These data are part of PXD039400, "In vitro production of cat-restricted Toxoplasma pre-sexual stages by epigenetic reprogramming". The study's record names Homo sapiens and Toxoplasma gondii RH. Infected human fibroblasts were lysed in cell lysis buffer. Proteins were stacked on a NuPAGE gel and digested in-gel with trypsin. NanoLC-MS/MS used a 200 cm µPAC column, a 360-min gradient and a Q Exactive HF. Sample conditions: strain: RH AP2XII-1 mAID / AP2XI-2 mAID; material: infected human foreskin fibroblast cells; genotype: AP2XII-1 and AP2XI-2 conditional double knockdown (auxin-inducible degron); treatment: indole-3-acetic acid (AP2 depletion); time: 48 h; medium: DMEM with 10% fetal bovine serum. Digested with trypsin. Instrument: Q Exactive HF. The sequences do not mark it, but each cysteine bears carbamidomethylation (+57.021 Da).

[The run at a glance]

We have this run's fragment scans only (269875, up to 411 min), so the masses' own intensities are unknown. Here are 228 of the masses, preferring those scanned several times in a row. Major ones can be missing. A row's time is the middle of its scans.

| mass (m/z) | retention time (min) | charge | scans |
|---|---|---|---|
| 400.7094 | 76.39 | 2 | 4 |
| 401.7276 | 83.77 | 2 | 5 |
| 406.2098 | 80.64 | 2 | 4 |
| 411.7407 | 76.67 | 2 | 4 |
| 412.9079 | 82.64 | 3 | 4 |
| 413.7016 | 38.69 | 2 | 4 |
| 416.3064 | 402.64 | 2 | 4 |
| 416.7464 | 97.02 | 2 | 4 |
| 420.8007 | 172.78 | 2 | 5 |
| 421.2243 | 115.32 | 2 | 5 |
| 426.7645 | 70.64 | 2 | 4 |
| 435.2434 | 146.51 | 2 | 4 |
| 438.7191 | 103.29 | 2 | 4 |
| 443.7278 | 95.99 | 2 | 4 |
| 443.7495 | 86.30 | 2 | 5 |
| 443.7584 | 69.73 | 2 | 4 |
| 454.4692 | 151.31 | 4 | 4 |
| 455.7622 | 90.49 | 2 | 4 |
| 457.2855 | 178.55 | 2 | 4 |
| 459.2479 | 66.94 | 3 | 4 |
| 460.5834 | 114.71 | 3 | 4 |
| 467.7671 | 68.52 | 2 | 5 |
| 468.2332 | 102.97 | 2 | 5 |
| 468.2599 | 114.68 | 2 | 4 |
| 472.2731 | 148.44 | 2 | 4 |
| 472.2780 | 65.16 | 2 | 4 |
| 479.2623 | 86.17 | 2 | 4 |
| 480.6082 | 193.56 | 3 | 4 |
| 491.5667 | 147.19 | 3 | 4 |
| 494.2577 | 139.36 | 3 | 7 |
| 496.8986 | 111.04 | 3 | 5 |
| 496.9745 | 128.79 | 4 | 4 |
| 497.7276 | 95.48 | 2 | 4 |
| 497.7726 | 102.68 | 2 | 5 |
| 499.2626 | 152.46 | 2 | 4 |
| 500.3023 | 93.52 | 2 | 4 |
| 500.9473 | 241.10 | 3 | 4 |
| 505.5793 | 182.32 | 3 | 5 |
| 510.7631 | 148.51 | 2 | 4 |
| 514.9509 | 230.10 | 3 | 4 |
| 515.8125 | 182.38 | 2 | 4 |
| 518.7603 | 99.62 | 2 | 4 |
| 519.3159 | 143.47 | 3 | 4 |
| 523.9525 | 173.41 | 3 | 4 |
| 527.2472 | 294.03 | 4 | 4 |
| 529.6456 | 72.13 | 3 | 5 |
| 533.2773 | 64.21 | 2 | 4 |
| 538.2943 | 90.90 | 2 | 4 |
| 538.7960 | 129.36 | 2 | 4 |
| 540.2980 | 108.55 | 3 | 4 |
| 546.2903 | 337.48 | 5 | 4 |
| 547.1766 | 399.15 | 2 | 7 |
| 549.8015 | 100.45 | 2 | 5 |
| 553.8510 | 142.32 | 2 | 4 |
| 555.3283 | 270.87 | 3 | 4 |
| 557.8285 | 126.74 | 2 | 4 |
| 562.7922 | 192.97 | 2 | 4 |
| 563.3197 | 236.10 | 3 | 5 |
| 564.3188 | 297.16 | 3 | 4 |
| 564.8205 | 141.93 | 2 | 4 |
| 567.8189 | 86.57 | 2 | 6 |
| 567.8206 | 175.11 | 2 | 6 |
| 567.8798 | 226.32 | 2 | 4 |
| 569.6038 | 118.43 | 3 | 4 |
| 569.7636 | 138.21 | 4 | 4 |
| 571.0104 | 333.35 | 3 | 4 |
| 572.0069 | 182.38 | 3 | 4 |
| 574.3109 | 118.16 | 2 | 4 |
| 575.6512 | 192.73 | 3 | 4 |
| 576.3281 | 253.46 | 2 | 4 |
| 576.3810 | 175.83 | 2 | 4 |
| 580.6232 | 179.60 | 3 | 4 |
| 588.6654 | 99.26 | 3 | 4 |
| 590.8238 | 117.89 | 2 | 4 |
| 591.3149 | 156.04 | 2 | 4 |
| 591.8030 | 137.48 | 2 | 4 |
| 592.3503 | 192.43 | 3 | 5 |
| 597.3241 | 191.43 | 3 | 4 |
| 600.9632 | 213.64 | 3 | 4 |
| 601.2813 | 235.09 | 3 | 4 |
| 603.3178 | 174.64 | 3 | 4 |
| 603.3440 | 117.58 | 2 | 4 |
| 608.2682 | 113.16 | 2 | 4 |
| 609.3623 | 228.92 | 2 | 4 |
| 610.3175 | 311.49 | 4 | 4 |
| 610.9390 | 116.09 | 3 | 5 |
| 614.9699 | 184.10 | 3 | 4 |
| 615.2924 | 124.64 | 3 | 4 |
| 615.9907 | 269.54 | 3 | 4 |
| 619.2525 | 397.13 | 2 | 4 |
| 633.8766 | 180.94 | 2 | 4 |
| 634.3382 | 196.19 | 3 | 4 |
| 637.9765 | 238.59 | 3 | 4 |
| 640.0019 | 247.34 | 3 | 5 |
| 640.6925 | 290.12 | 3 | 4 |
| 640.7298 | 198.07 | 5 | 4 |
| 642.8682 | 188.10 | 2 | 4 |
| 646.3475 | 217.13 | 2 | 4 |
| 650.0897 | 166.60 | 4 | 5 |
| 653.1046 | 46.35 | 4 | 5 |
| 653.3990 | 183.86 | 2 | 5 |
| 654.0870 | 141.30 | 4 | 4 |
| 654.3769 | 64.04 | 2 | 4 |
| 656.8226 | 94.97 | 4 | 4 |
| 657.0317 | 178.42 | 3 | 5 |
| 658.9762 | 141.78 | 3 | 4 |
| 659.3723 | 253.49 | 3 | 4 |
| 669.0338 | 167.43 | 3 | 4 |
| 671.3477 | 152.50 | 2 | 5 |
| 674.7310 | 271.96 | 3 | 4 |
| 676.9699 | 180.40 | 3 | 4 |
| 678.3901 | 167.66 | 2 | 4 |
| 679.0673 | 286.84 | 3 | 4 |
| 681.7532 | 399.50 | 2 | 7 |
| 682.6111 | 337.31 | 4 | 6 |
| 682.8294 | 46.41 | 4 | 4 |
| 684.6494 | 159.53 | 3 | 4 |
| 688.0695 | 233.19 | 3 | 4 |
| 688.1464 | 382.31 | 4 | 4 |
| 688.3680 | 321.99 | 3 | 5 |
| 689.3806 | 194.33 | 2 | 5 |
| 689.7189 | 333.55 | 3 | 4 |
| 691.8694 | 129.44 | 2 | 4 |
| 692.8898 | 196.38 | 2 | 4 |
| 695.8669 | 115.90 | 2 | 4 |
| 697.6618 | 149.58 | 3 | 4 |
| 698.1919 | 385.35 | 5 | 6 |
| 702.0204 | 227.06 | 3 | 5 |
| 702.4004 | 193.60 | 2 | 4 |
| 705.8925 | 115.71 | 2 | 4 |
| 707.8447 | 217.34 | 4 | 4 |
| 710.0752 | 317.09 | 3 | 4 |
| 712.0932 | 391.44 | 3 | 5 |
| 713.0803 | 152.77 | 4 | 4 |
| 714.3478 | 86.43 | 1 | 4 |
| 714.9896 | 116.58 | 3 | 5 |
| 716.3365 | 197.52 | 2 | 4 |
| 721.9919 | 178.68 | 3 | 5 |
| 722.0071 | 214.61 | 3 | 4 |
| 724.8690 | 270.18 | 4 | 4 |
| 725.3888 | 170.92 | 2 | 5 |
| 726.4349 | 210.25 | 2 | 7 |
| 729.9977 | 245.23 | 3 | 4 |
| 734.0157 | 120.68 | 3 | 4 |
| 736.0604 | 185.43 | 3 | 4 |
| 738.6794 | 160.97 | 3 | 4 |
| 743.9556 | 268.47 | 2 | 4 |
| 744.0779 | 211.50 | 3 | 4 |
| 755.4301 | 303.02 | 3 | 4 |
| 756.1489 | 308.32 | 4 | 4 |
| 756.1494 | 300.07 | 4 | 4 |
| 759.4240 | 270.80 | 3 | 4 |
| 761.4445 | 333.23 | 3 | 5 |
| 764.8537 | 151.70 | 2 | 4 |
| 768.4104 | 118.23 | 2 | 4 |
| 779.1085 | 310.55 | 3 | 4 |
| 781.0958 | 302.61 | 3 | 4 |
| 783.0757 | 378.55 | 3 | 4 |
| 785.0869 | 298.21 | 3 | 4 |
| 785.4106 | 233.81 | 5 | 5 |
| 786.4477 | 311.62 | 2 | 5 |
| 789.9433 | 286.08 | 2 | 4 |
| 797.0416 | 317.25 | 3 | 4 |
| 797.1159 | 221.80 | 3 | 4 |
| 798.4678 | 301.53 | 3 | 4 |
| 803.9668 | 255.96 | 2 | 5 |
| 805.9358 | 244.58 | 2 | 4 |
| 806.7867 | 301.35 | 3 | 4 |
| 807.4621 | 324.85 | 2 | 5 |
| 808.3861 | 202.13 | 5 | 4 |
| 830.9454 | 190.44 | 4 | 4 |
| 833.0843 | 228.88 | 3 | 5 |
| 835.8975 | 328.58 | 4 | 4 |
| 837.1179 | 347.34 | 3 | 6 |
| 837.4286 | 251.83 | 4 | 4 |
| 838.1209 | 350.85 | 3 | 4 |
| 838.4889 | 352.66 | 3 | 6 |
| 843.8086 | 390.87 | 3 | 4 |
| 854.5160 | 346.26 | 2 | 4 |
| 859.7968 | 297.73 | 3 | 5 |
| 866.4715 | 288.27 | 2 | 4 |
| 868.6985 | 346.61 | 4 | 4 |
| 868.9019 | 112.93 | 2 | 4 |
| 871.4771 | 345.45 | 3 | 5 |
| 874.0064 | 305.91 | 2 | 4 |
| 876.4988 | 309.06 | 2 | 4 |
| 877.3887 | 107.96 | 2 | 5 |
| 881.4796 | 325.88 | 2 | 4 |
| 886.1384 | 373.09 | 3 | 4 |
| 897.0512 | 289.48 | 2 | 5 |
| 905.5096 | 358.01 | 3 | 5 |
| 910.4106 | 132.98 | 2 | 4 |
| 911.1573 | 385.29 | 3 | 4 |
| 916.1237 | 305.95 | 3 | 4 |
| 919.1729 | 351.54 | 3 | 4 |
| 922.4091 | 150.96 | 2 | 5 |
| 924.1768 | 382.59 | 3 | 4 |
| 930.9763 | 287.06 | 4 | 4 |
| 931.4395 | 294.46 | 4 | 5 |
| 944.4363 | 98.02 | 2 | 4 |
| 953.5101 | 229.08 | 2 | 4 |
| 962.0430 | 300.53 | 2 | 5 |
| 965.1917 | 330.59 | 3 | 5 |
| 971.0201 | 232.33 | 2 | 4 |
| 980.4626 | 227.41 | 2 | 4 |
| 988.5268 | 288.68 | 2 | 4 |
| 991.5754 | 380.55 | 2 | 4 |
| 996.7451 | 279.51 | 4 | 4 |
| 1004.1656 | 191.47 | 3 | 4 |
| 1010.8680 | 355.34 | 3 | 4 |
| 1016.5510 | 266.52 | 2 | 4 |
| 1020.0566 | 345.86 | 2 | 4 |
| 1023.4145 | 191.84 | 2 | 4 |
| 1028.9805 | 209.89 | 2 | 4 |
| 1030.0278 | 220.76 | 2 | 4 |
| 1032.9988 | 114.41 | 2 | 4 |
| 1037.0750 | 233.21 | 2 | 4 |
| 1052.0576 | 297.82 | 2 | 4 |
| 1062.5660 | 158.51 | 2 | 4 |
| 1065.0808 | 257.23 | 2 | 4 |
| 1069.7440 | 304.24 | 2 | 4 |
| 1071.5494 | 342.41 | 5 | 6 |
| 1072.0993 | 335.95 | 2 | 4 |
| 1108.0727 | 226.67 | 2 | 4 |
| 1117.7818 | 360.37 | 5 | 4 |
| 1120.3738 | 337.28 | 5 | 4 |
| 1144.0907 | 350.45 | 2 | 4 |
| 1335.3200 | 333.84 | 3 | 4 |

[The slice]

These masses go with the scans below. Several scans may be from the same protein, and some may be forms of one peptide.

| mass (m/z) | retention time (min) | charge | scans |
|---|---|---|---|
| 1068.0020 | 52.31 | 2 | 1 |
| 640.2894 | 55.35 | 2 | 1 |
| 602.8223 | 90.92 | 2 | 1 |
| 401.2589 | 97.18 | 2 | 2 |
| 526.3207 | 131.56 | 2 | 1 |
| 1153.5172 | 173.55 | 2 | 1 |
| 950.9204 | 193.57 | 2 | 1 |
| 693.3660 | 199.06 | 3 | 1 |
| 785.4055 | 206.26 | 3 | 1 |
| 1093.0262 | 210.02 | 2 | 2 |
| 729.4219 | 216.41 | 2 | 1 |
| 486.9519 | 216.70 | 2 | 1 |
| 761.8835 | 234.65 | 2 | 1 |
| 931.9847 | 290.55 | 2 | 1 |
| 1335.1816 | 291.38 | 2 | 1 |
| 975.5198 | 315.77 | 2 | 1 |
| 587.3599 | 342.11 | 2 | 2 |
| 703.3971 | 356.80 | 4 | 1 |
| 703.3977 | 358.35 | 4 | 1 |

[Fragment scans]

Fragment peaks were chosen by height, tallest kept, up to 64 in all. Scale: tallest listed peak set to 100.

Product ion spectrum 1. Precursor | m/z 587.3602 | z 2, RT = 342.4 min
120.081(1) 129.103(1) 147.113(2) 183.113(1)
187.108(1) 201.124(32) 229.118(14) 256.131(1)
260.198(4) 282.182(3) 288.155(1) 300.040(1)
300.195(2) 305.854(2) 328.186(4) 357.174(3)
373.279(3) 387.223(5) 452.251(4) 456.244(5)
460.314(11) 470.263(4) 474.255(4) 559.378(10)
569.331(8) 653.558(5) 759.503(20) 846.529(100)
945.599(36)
Peak identities: 147.113 y_1+, 260.198 y_2+, 373.279 y_3+, 460.314 y_4+, 559.378 y_5+, 759.503 y_7+, 846.529 y_8+, 945.599 y_9+, 229.118 b_2+, 328.186 b_3+, 129.103 y_1-H2O+, 201.124 a_2+, 300.195 a_3+, 187.108 internal VS, 288.155 internal SSL, 387.223 internal LVSS
Peptide call: DLVSSLVSILK [secure]
From: Adapter-related protein (TGVEG_244290, V4ZCH6, Toxoplasma gondii)

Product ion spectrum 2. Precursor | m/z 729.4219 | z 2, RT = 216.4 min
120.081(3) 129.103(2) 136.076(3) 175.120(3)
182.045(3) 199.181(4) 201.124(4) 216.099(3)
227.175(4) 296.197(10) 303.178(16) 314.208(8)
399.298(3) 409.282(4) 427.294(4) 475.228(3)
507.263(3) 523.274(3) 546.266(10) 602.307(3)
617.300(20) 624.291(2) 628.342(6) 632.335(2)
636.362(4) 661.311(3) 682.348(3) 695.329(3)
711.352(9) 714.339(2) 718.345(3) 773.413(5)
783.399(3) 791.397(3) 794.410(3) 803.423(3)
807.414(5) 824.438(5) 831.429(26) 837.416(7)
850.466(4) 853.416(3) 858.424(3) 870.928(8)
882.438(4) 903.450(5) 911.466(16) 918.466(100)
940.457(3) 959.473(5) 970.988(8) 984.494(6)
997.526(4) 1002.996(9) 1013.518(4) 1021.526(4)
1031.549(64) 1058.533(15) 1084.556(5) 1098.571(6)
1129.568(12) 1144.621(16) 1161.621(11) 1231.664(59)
Peak identities: 175.120 y_1+, 303.178 y_2+, 475.228 y_4+, 546.266 y_5+, 617.300 y_6+, 831.429 y_8+, 918.466 y_9+, 1031.549 y_10+, 1144.621 y_11+, 1231.664 y_12+, 227.175 b_2+, 314.208 b_3+, 427.294 b_4+, 296.197 b_3-H2O+, 409.282 b_4-H2O+, 199.181 a_2+, 399.298 a_4+, 201.124 internal LS
Peptide call: ILSLLSTLAAGDQR [secure]
From: Adapter-related protein (TGVEG_244290, V4ZCH6, Toxoplasma gondii)
Probably mixed in: SAGLAFSLYQAMAK, charge 2, m/z 729.38; its peaks: 216.099 b_3+, 711.352 y_6+, 824.438 y_7+, 911.466 y_8+, 1058.533 y_9+, 1129.568 y_10+

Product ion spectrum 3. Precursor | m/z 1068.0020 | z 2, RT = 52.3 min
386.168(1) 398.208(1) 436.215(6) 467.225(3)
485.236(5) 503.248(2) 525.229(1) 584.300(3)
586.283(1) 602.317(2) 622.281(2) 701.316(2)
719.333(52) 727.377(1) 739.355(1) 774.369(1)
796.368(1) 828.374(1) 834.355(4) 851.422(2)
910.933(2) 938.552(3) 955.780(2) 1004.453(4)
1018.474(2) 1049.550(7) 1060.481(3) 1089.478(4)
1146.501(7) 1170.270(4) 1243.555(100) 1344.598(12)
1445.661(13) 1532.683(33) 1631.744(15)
Peak identities: 436.215 y_4+, 622.281 y_6+, 719.333 y_7+, 834.355 y_8+, 1089.478 y_11+, 1146.501 y_12+, 1243.555 y_13+, 1344.598 y_14+, 1445.661 y_15+, 1532.683 y_16+, 1631.744 y_17+, 503.248 b_6+, 602.317 b_7+, 701.316 y_7-H2O+, 386.168 b_5-H2O+, 485.236 b_6-H2O+, 584.300 b_7-H2O+, 525.229 internal PGPSAD
Peptide call: SAASSVVSTTPGPSADPADSSSR selected as M+1 [secure]
From: Adapter-related protein (TGVEG_244290, V4ZCH6, Toxoplasma gondii)

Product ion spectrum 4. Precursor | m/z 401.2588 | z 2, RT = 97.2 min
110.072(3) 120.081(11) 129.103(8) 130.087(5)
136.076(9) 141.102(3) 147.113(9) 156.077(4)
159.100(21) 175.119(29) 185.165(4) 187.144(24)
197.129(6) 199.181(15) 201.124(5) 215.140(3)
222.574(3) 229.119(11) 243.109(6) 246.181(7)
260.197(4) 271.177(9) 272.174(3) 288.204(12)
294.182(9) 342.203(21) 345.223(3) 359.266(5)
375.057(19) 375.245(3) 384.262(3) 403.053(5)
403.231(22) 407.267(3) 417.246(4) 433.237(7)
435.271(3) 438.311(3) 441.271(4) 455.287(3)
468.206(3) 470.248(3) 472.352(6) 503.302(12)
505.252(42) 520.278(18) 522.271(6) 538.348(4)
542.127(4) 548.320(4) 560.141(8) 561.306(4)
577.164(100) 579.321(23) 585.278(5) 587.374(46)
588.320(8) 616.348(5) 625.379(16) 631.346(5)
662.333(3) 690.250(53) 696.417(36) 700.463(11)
Peak identities: 147.113 y_1+, 246.181 y_2+, 359.266 y_3+, 472.352 y_4+, 587.374 y_5+, 700.463 y_6+, 215.140 b_2+, 129.103 y_1-H2O+, 130.087 y_1-NH3+, 197.129 b_2-H2O+, 187.144 a_2+
Peptide call: TLDLLVK [secure]
From: Adapter-related protein (TGVEG_244290, V4ZCH6, Toxoplasma gondii)

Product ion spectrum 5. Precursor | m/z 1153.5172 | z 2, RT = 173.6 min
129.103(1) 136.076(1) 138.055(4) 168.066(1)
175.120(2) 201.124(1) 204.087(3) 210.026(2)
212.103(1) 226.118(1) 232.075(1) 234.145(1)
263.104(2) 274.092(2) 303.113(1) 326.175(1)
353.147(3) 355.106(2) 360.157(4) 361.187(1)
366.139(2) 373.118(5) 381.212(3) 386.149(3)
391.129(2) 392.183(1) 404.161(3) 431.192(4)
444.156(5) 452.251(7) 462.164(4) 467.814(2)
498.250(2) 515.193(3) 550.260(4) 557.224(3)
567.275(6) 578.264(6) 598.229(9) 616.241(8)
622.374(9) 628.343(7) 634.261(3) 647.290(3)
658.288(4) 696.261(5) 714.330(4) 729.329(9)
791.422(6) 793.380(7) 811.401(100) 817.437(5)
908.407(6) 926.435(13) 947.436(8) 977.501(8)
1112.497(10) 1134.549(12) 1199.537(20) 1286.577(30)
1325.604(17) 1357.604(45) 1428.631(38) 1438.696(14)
Peak identities: no ion series assigned
Peptide call: no confident match
Some peaks fit a peptide that may have been co-isolated: ETCAATLEAASSGEDPFDAFSK, charge 2, m/z 1152.51; its peaks: 234.145 y_2+, 381.212 y_3+, 391.129 b_3+, 452.251 y_4+, 462.164 b_4+, 567.275 y_5+, 811.401 y_7+, 1112.497 y_10+, 1428.631 y_14+

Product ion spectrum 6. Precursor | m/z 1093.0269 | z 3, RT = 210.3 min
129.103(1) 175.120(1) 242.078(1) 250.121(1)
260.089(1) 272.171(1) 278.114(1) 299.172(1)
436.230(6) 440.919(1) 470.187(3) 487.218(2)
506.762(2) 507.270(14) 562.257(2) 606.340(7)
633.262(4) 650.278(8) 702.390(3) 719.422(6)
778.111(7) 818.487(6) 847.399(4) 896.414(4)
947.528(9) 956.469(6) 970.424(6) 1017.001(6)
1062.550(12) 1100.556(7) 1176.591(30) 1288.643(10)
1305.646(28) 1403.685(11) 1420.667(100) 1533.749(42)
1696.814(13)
Peak identities: no ion series assigned
Peptide call: unknown

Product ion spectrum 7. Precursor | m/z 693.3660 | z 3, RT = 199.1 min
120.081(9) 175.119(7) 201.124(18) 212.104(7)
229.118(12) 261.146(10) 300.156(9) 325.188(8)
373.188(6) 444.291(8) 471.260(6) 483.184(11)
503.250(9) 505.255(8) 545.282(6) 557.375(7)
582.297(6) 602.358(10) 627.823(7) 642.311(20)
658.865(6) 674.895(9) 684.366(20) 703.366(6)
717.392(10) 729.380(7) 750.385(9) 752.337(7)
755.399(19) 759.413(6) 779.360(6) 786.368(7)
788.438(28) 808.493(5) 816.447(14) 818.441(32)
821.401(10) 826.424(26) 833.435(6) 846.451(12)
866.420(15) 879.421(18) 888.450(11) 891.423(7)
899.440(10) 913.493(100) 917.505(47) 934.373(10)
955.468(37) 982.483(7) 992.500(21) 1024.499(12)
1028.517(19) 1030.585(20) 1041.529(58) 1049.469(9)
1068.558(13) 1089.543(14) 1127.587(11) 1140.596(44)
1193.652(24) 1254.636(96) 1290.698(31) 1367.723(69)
Peak identities: 175.119 y_1+, 505.255 y_4+, 642.311 y_5+, 755.399 y_6+, 1041.529 y_9+, 1140.596 y_10+, 1254.636 y_11+, 627.823 y_11++, 1367.723 y_12+, 684.366 y_12++, 846.451 y_15++, 229.118 b_2+, 300.156 b_3+, 1024.499 y_9-NH3+, 201.124 a_2+, 325.188 internal PNI
Peptide call: DLASPNILNVQSALHCVAR [secure]
From: Adapter-related protein (TGVEG_244290, V4ZCH6, Toxoplasma gondii)

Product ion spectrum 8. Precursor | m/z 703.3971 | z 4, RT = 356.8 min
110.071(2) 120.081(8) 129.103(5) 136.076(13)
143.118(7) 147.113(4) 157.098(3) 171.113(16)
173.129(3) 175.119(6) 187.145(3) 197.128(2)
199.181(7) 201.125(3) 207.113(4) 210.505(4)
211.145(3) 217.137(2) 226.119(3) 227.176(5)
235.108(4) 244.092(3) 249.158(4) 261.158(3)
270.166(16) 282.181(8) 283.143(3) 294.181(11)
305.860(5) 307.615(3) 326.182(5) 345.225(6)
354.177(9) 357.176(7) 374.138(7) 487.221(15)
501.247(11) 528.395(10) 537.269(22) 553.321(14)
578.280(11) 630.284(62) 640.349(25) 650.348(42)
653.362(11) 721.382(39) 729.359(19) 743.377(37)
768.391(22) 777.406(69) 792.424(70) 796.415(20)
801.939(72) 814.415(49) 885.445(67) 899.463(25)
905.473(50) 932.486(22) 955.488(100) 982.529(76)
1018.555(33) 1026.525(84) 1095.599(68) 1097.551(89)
Peak identities: 175.119 y_1+, 345.225 y_3+, 553.321 y_5+, 640.349 y_6+, 777.406 y_7+, 905.473 y_8+, 1018.555 y_9+, 653.362 y_12++, 801.939 y_15++, 227.176 b_2+, 982.529 b_9+, 199.181 a_2+, 282.181 internal LPA, 374.138 internal PEM[Oxidation], 487.221 internal PEM[Oxidation]L, 110.071 immonium H
Peptide call: LLTPEM[Oxidation]LPALLPSLSSLLQHSHAAVR [probable]
From: Adapter-related protein (TGVEG_244290, V4ZCH6, Toxoplasma gondii)
Probably mixed in: AVVPGAGAFEIAAYAALQDFK, charge 3, m/z 703.71; its peaks: 147.113 y_1+, 171.113 b_2+, 294.181 y_2+, 537.269 y_4+, 650.348 y_5+, 792.424 y_7+, 899.463 b_10+, 955.488 y_8+, 1026.525 y_9+

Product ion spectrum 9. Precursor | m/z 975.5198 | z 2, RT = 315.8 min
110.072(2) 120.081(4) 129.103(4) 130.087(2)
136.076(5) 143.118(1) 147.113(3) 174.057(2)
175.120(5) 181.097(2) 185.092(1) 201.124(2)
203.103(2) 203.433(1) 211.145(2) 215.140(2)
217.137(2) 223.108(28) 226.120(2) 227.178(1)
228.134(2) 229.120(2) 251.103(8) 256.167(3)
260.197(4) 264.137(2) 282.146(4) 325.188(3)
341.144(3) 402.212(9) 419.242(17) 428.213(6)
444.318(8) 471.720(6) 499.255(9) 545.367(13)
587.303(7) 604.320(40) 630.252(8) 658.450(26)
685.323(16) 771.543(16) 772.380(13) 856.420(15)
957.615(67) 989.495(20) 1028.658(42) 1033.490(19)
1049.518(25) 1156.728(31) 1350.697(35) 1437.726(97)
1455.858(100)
Peak identities: 147.113 y_1+, 260.197 y_2+, 444.318 y_4+, 545.367 y_5+, 658.450 y_6+, 771.543 y_7+, 957.615 y_8+, 1028.658 y_9+, 1455.858 y_13+, 251.103 b_2+, 129.103 y_1-H2O+, 130.087 y_1-NH3+, 223.108 a_2+, 185.092 internal TT-H2O, 203.103 internal TT, 215.140 internal LT, 227.178 internal IL, 428.213 internal PTTQ, 499.255 internal PTTQA, 136.076 immonium Y
Peptide call: SYEDPTTQAWILTAILK [secure]
From: Adapter-related protein (TGVEG_244290, V4ZCH6, Toxoplasma gondii)

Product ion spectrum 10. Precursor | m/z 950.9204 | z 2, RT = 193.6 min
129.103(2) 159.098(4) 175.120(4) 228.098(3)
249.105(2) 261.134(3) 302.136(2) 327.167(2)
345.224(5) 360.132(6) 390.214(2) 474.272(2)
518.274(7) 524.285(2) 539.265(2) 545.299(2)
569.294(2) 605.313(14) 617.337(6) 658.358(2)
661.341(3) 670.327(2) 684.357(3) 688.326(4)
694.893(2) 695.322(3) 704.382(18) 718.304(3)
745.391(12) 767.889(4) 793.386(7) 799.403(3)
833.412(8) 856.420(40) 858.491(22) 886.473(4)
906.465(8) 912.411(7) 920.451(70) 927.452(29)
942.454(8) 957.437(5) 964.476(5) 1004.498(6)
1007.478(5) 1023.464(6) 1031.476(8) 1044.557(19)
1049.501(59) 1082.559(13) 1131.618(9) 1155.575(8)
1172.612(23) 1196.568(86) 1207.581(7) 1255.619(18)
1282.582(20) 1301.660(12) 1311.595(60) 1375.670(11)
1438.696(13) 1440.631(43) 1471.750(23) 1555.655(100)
Peak identities: 175.120 y_1+, 345.224 y_3+, 474.272 y_4+, 605.313 y_5+, 704.382 y_6+, 833.412 y_7+, 920.451 y_8+, 1049.501 y_9+, 1196.568 y_10+, 1311.595 y_11+, 1440.631 y_12+, 1555.655 y_13+, 1031.476 y_9-H2O+, 228.098 b_3-H2O+, 327.167 b_4-H2O+, 302.136 internal SVD
Peptide call: ASSVDEDFESEVMEGLR selected as M+1 [secure]
From: Adapter-related protein (TGVEG_244290, V4ZCH6, Toxoplasma gondii)

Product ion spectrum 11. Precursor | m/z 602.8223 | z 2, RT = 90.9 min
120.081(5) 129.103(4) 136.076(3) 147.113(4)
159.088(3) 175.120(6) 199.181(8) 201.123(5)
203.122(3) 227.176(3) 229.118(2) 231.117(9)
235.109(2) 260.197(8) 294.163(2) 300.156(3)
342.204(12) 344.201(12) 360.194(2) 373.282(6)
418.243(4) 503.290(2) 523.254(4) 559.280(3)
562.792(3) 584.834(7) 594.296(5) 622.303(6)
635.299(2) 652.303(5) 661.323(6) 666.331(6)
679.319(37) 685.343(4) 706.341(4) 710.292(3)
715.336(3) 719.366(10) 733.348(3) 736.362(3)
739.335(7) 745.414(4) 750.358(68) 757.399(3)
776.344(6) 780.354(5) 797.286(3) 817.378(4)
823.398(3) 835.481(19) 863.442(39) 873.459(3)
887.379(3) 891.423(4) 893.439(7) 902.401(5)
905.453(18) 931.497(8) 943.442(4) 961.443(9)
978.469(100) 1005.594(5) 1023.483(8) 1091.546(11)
Peak identities: 175.120 y_1+, 622.303 y_5+, 679.319 y_6+, 750.358 y_7+, 863.442 y_8+, 978.469 y_9+, 1091.546 y_10+, 227.176 b_2+, 342.204 b_3+, 961.443 y_9-NH3+, 199.181 a_2+, 201.123 internal SI, 229.118 internal LD, 300.156 internal DIA
Peptide call: LLDIAGCSISR [secure]
From: Adapter-related protein (TGVEG_244290, V4ZCH6, Toxoplasma gondii)

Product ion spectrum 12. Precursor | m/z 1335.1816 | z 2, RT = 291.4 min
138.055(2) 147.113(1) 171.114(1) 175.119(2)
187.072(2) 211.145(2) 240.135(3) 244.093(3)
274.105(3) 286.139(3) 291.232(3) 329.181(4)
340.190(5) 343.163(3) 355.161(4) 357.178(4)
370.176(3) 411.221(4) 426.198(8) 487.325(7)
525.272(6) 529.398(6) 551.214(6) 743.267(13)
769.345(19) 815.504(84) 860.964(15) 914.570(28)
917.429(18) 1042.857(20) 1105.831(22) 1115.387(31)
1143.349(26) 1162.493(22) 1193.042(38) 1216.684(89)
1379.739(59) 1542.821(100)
Peak identities: 147.113 y_1+, 487.325 y_4+, 815.504 y_8+, 914.570 y_9+, 1216.684 y_12+, 1379.739 y_13+, 1542.821 y_14+, 171.114 b_2+, 357.178 b_4+, 426.198 b_5-H2O+, 525.272 b_6-H2O+, 769.345 b_8-NH3+, 329.181 a_4+, 187.072 internal GE, 211.145 internal PL, 244.093 internal EN, 274.105 internal GES, 286.139 internal VGE, 340.190 internal PLE, 343.163 internal VEN
Peptide call: AVGESVENPLEYYSTNVGGTLNLLK selected as M+2 [favoured]; AVGESVEN[Deamidated]PLEYYSTNVGGTLNLLK selected as M+1 [outside chance]
The extra dalton could be deamidation or an isotope peak.
From: UDP-glucose 4-epimerase (BN1205_066850, B9Q7W4, Toxoplasma gondii)

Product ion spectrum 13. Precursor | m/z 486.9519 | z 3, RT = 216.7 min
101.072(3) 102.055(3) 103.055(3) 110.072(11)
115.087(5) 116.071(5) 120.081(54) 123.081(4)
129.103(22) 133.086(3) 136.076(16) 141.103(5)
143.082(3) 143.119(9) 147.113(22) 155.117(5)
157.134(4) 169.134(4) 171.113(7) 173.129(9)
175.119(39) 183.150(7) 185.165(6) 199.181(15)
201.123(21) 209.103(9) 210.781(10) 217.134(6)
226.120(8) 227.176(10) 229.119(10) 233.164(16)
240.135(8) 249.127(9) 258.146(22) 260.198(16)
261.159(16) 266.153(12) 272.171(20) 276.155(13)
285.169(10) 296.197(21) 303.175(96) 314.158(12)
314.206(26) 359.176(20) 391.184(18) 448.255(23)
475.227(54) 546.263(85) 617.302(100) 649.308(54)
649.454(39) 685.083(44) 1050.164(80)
Peak identities: 175.119 y_1+, 303.175 y_2+, 475.227 y_4+, 546.263 y_5+, 617.302 y_6+, 227.176 b_2+, 314.206 b_3+, 285.169 y_2-H2O+, 296.197 b_3-H2O+, 199.181 a_2+, 101.072 immonium Q
Peptide call: ILSLLSTLAAGDQR selected as M+1 [secure]
From: Adapter-related protein (TGVEG_244290, V4ZCH6, Toxoplasma gondii)

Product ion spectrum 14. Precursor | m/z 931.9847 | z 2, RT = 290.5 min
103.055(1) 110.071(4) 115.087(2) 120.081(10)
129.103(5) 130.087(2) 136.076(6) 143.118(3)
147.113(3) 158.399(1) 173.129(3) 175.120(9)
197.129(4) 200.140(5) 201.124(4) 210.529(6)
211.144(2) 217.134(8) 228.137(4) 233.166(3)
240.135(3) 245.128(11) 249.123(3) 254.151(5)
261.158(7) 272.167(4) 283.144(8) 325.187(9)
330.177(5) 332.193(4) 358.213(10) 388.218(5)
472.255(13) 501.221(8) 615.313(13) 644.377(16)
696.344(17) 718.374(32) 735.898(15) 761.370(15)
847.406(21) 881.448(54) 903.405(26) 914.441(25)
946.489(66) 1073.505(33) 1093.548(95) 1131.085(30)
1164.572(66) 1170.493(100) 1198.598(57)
Peak identities: 147.113 y_1+, 261.158 y_3+, 332.193 y_4+, 718.374 y_8+, 847.406 y_9+, 946.489 y_10+, 1093.548 y_11+, 1164.572 y_12+, 228.137 b_2+, 325.187 b_3+, 472.255 b_4+, 129.103 y_1-H2O+, 130.087 y_1-NH3+, 761.370 y_15-NH3++, 200.140 a_2+, 211.144 internal LP, 217.134 internal PF-CO, 245.128 internal PF, 358.213 internal LPF, 120.081 immonium F
Peptide call: NLPFLNAFVEESVAAGGK [secure]
From: Adapter-related protein (TGVEG_244290, V4ZCH6, Toxoplasma gondii)

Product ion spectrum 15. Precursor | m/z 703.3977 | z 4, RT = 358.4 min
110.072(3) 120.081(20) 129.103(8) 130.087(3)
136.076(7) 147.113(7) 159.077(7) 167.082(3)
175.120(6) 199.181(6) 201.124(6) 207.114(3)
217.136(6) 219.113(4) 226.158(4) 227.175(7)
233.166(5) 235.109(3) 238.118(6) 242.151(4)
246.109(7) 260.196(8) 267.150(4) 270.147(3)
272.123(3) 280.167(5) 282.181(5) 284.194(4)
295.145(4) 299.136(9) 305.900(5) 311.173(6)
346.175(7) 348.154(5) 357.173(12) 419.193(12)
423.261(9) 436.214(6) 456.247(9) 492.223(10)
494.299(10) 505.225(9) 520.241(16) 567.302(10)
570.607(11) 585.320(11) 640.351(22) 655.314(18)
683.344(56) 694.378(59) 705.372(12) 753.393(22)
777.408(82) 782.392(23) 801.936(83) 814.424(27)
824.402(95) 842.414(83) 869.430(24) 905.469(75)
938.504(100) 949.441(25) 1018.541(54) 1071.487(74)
The same precursor as scan 8, but 2 min later. The peaks in common include that scan's b_2+, y_1+, y_6+, y_7+, y_8+, y_9+ and y_15++.
Peak identities: 175.120 y_1+, 640.351 y_6+, 777.408 y_7+, 905.469 y_8+, 1018.541 y_9+, 801.936 y_15++, 227.175 b_2+, 814.424 b_7+, 683.344 b_6-H2O+, 199.181 a_2+, 242.151 internal AAV, 282.181 internal LPA, 585.320 internal PSLSSL, 655.314 internal PEM[Oxidation]LPA, 110.072 immonium H
Peptide call: LLTPEM[Oxidation]LPALLPSLSSLLQHSHAAVR [probable]
From: Adapter-related protein (TGVEG_244290, V4ZCH6, Toxoplasma gondii)

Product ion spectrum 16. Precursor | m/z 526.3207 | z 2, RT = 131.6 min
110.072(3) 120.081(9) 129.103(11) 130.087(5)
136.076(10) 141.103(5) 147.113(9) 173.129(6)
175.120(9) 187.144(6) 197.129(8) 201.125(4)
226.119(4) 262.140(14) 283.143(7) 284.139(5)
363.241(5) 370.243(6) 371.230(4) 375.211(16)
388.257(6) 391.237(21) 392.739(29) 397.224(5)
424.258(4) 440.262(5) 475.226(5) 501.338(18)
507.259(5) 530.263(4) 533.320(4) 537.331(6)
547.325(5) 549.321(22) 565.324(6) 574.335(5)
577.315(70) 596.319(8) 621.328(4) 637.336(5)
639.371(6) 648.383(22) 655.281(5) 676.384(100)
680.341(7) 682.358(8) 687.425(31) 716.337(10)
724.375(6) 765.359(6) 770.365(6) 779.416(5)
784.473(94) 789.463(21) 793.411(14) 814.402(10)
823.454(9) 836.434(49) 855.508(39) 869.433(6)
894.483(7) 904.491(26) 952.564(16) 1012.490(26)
Peak identities: 147.113 y_1+, 388.257 y_3+, 501.338 y_4+, 687.425 y_5+, 784.473 y_6+, 392.739 y_6++, 855.508 y_7+, 952.564 y_8+, 197.129 b_2+, 129.103 y_1-H2O+, 130.087 y_1-NH3+, 370.243 y_3-H2O+, 371.230 y_3-NH3+, 397.224 internal PWI
Peptide call: VPAPWIQIK [secure]
From: Adapter-related protein (TGVEG_244290, V4ZCH6, Toxoplasma gondii)

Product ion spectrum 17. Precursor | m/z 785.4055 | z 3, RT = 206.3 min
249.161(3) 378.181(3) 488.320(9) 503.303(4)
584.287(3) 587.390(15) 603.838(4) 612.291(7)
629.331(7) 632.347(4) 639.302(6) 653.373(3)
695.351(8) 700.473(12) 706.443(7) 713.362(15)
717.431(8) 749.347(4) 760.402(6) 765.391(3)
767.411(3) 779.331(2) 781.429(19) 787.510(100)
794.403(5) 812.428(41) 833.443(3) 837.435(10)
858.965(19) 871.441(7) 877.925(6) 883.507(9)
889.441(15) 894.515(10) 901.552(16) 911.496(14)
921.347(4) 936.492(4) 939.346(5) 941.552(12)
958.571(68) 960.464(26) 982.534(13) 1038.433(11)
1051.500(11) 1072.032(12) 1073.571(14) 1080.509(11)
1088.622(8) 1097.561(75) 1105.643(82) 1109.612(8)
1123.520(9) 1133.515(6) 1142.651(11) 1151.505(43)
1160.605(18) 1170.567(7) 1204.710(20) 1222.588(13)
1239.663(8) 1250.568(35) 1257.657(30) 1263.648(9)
Peak identities: 503.303 y_4+, 632.347 y_5+, 760.402 y_6+, 889.441 y_7+, 1073.571 y_9+, 1160.605 y_10+, 1257.657 y_11+, 629.331 y_11++, 713.362 b_7+, 812.428 b_8+, 911.496 b_9+, 982.534 b_10+, 1097.561 b_11+, 871.441 y_7-H2O+, 1239.663 y_11-H2O+, 695.351 b_7-H2O+, 1263.648 b_13-H2O+, 883.507 a_9+
Peptide call: RPGDLSSVVADPSLAEQELGWK [secure]
From: UDP-glucose 4-epimerase (BN1205_066850, B9Q7W4, Toxoplasma gondii)
Probably mixed in: VICEHPPCSAVFGNSLVLLSR, charge 3, m/z 785.74; its peaks: 488.320 y_4+, 587.390 y_5+, 700.473 y_6+, 787.510 y_7+, 901.552 y_8+, 958.571 y_9+, 1105.643 y_10+, 1151.505 b_10+, 1204.710 y_11+, 1250.568 b_11+

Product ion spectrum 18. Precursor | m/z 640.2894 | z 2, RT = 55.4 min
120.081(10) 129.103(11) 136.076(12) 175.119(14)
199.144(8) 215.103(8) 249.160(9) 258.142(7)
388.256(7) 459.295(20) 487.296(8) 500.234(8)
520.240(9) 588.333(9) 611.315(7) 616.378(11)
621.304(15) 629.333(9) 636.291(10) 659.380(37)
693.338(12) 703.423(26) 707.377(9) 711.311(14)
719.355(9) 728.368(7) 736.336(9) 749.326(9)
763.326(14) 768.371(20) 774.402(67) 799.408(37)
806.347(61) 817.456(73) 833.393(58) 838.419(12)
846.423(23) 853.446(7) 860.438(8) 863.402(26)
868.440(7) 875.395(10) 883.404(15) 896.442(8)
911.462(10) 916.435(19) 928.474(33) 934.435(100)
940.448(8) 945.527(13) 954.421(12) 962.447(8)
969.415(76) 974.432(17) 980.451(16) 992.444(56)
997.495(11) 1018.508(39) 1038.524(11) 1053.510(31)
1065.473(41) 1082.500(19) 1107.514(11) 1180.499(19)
Peak identities: 388.256 y_3+, 459.295 y_4+, 588.333 y_5+, 659.380 y_6+, 774.402 y_7+, 934.435 y_8+, 1065.473 y_9+, 1180.499 y_10+, 215.103 b_2+, 129.103 y_1-H2O+, 258.142 y_2-NH3+, 916.435 y_8-H2O+
Peptide call: VDMCDAEALQK [secure]
From: UDP-glucose 4-epimerase (BN1205_066850, B9Q7W4, Toxoplasma gondii)

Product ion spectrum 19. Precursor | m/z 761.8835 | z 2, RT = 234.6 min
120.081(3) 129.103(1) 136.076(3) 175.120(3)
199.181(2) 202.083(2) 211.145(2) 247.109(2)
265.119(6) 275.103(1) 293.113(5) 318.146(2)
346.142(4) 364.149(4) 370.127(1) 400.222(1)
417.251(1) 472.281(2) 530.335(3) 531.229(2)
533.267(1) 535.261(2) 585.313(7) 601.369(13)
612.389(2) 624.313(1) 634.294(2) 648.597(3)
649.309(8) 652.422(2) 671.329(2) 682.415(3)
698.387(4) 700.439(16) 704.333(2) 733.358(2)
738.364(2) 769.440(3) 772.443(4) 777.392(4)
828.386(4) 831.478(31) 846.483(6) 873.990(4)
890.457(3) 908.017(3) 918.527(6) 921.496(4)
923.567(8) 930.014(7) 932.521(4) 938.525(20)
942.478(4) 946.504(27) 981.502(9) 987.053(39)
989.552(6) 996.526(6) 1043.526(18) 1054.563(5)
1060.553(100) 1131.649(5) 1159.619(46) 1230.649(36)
Peak identities: 175.120 y_1+, 417.251 y_3+, 530.335 y_4+, 601.369 y_5+, 700.439 y_6+, 831.478 y_7+, 946.504 y_8+, 1060.553 y_9+, 1159.619 y_10+, 1230.649 y_11+, 293.113 b_2+, 364.149 b_3+, 400.222 y_3-NH3+, 682.415 y_6-H2O+, 1043.526 y_9-NH3+, 275.103 b_2-H2O+, 346.142 b_3-H2O+, 265.119 a_2+, 136.076 immonium Y
Peptide call: EYAVNDMVALLER [secure]
From: Adapter-related protein (TGVEG_244290, V4ZCH6, Toxoplasma gondii)

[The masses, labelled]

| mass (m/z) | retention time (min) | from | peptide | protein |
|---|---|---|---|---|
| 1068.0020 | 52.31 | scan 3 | SAASSVVSTTPGPSADPADSSSR selected as M+1 | Adapter-related protein (V4ZCH6) |
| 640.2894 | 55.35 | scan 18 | VDMCDAEALQK | UDP-glucose 4-epimerase (B9Q7W4) |
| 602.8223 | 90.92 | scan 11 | LLDIAGCSISR | Adapter-related protein (V4ZCH6) |
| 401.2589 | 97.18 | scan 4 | TLDLLVK | Adapter-related protein (V4ZCH6) |
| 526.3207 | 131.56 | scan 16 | VPAPWIQIK | Adapter-related protein (V4ZCH6) |
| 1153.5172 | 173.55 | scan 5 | unlabelled | - |
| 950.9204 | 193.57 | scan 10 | ASSVDEDFESEVMEGLR selected as M+1 | Adapter-related protein (V4ZCH6) |
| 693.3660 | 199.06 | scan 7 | DLASPNILNVQSALHCVAR | Adapter-related protein (V4ZCH6) |
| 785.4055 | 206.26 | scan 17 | RPGDLSSVVADPSLAEQELGWK | UDP-glucose 4-epimerase (B9Q7W4) |
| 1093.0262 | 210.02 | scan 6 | unlabelled | - |
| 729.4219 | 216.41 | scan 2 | ILSLLSTLAAGDQR | Adapter-related protein (V4ZCH6) |
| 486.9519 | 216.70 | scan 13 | ILSLLSTLAAGDQR selected as M+1 | Adapter-related protein (V4ZCH6) |
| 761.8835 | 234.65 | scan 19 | EYAVNDMVALLER | Adapter-related protein (V4ZCH6) |
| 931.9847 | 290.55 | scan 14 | NLPFLNAFVEESVAAGGK | Adapter-related protein (V4ZCH6) |
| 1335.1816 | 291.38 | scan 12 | AVGESVENPLEYYSTNVGGTLNLLK selected as M+2 (uncertain) | UDP-glucose 4-epimerase (B9Q7W4) |
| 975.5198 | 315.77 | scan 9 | SYEDPTTQAWILTAILK | Adapter-related protein (V4ZCH6) |
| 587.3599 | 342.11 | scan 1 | DLVSSLVSILK | Adapter-related protein (V4ZCH6) |
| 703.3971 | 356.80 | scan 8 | LLTPEM[Oxidation]LPALLPSLSSLLQHSHAAVR | Adapter-related protein (V4ZCH6) |
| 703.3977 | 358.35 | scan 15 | LLTPEM[Oxidation]LPALLPSLSSLLQHSHAAVR | Adapter-related protein (V4ZCH6) |

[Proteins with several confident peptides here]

- Scans 1, 2, 3, 4, 7, 8, 9, 10, 11, 13, 14, 15, 16 and 19: 12 peptides of Adapter-related protein (TGVEG_244290, V4ZCH6, Toxoplasma gondii). These scans cover residues 124-168, 200-216, 251-261, 277-299, 343-353, 403-409, 527-539, 580-596, 683-700 and 797-819 of its 1116 residues.
- Scans 12, 17 and 18: 3 peptides of UDP-glucose 4-epimerase (BN1205_066850, B9Q7W4, Toxoplasma gondii). These scans cover residues 79-89, 107-131 and 313-334 of its 362 residues.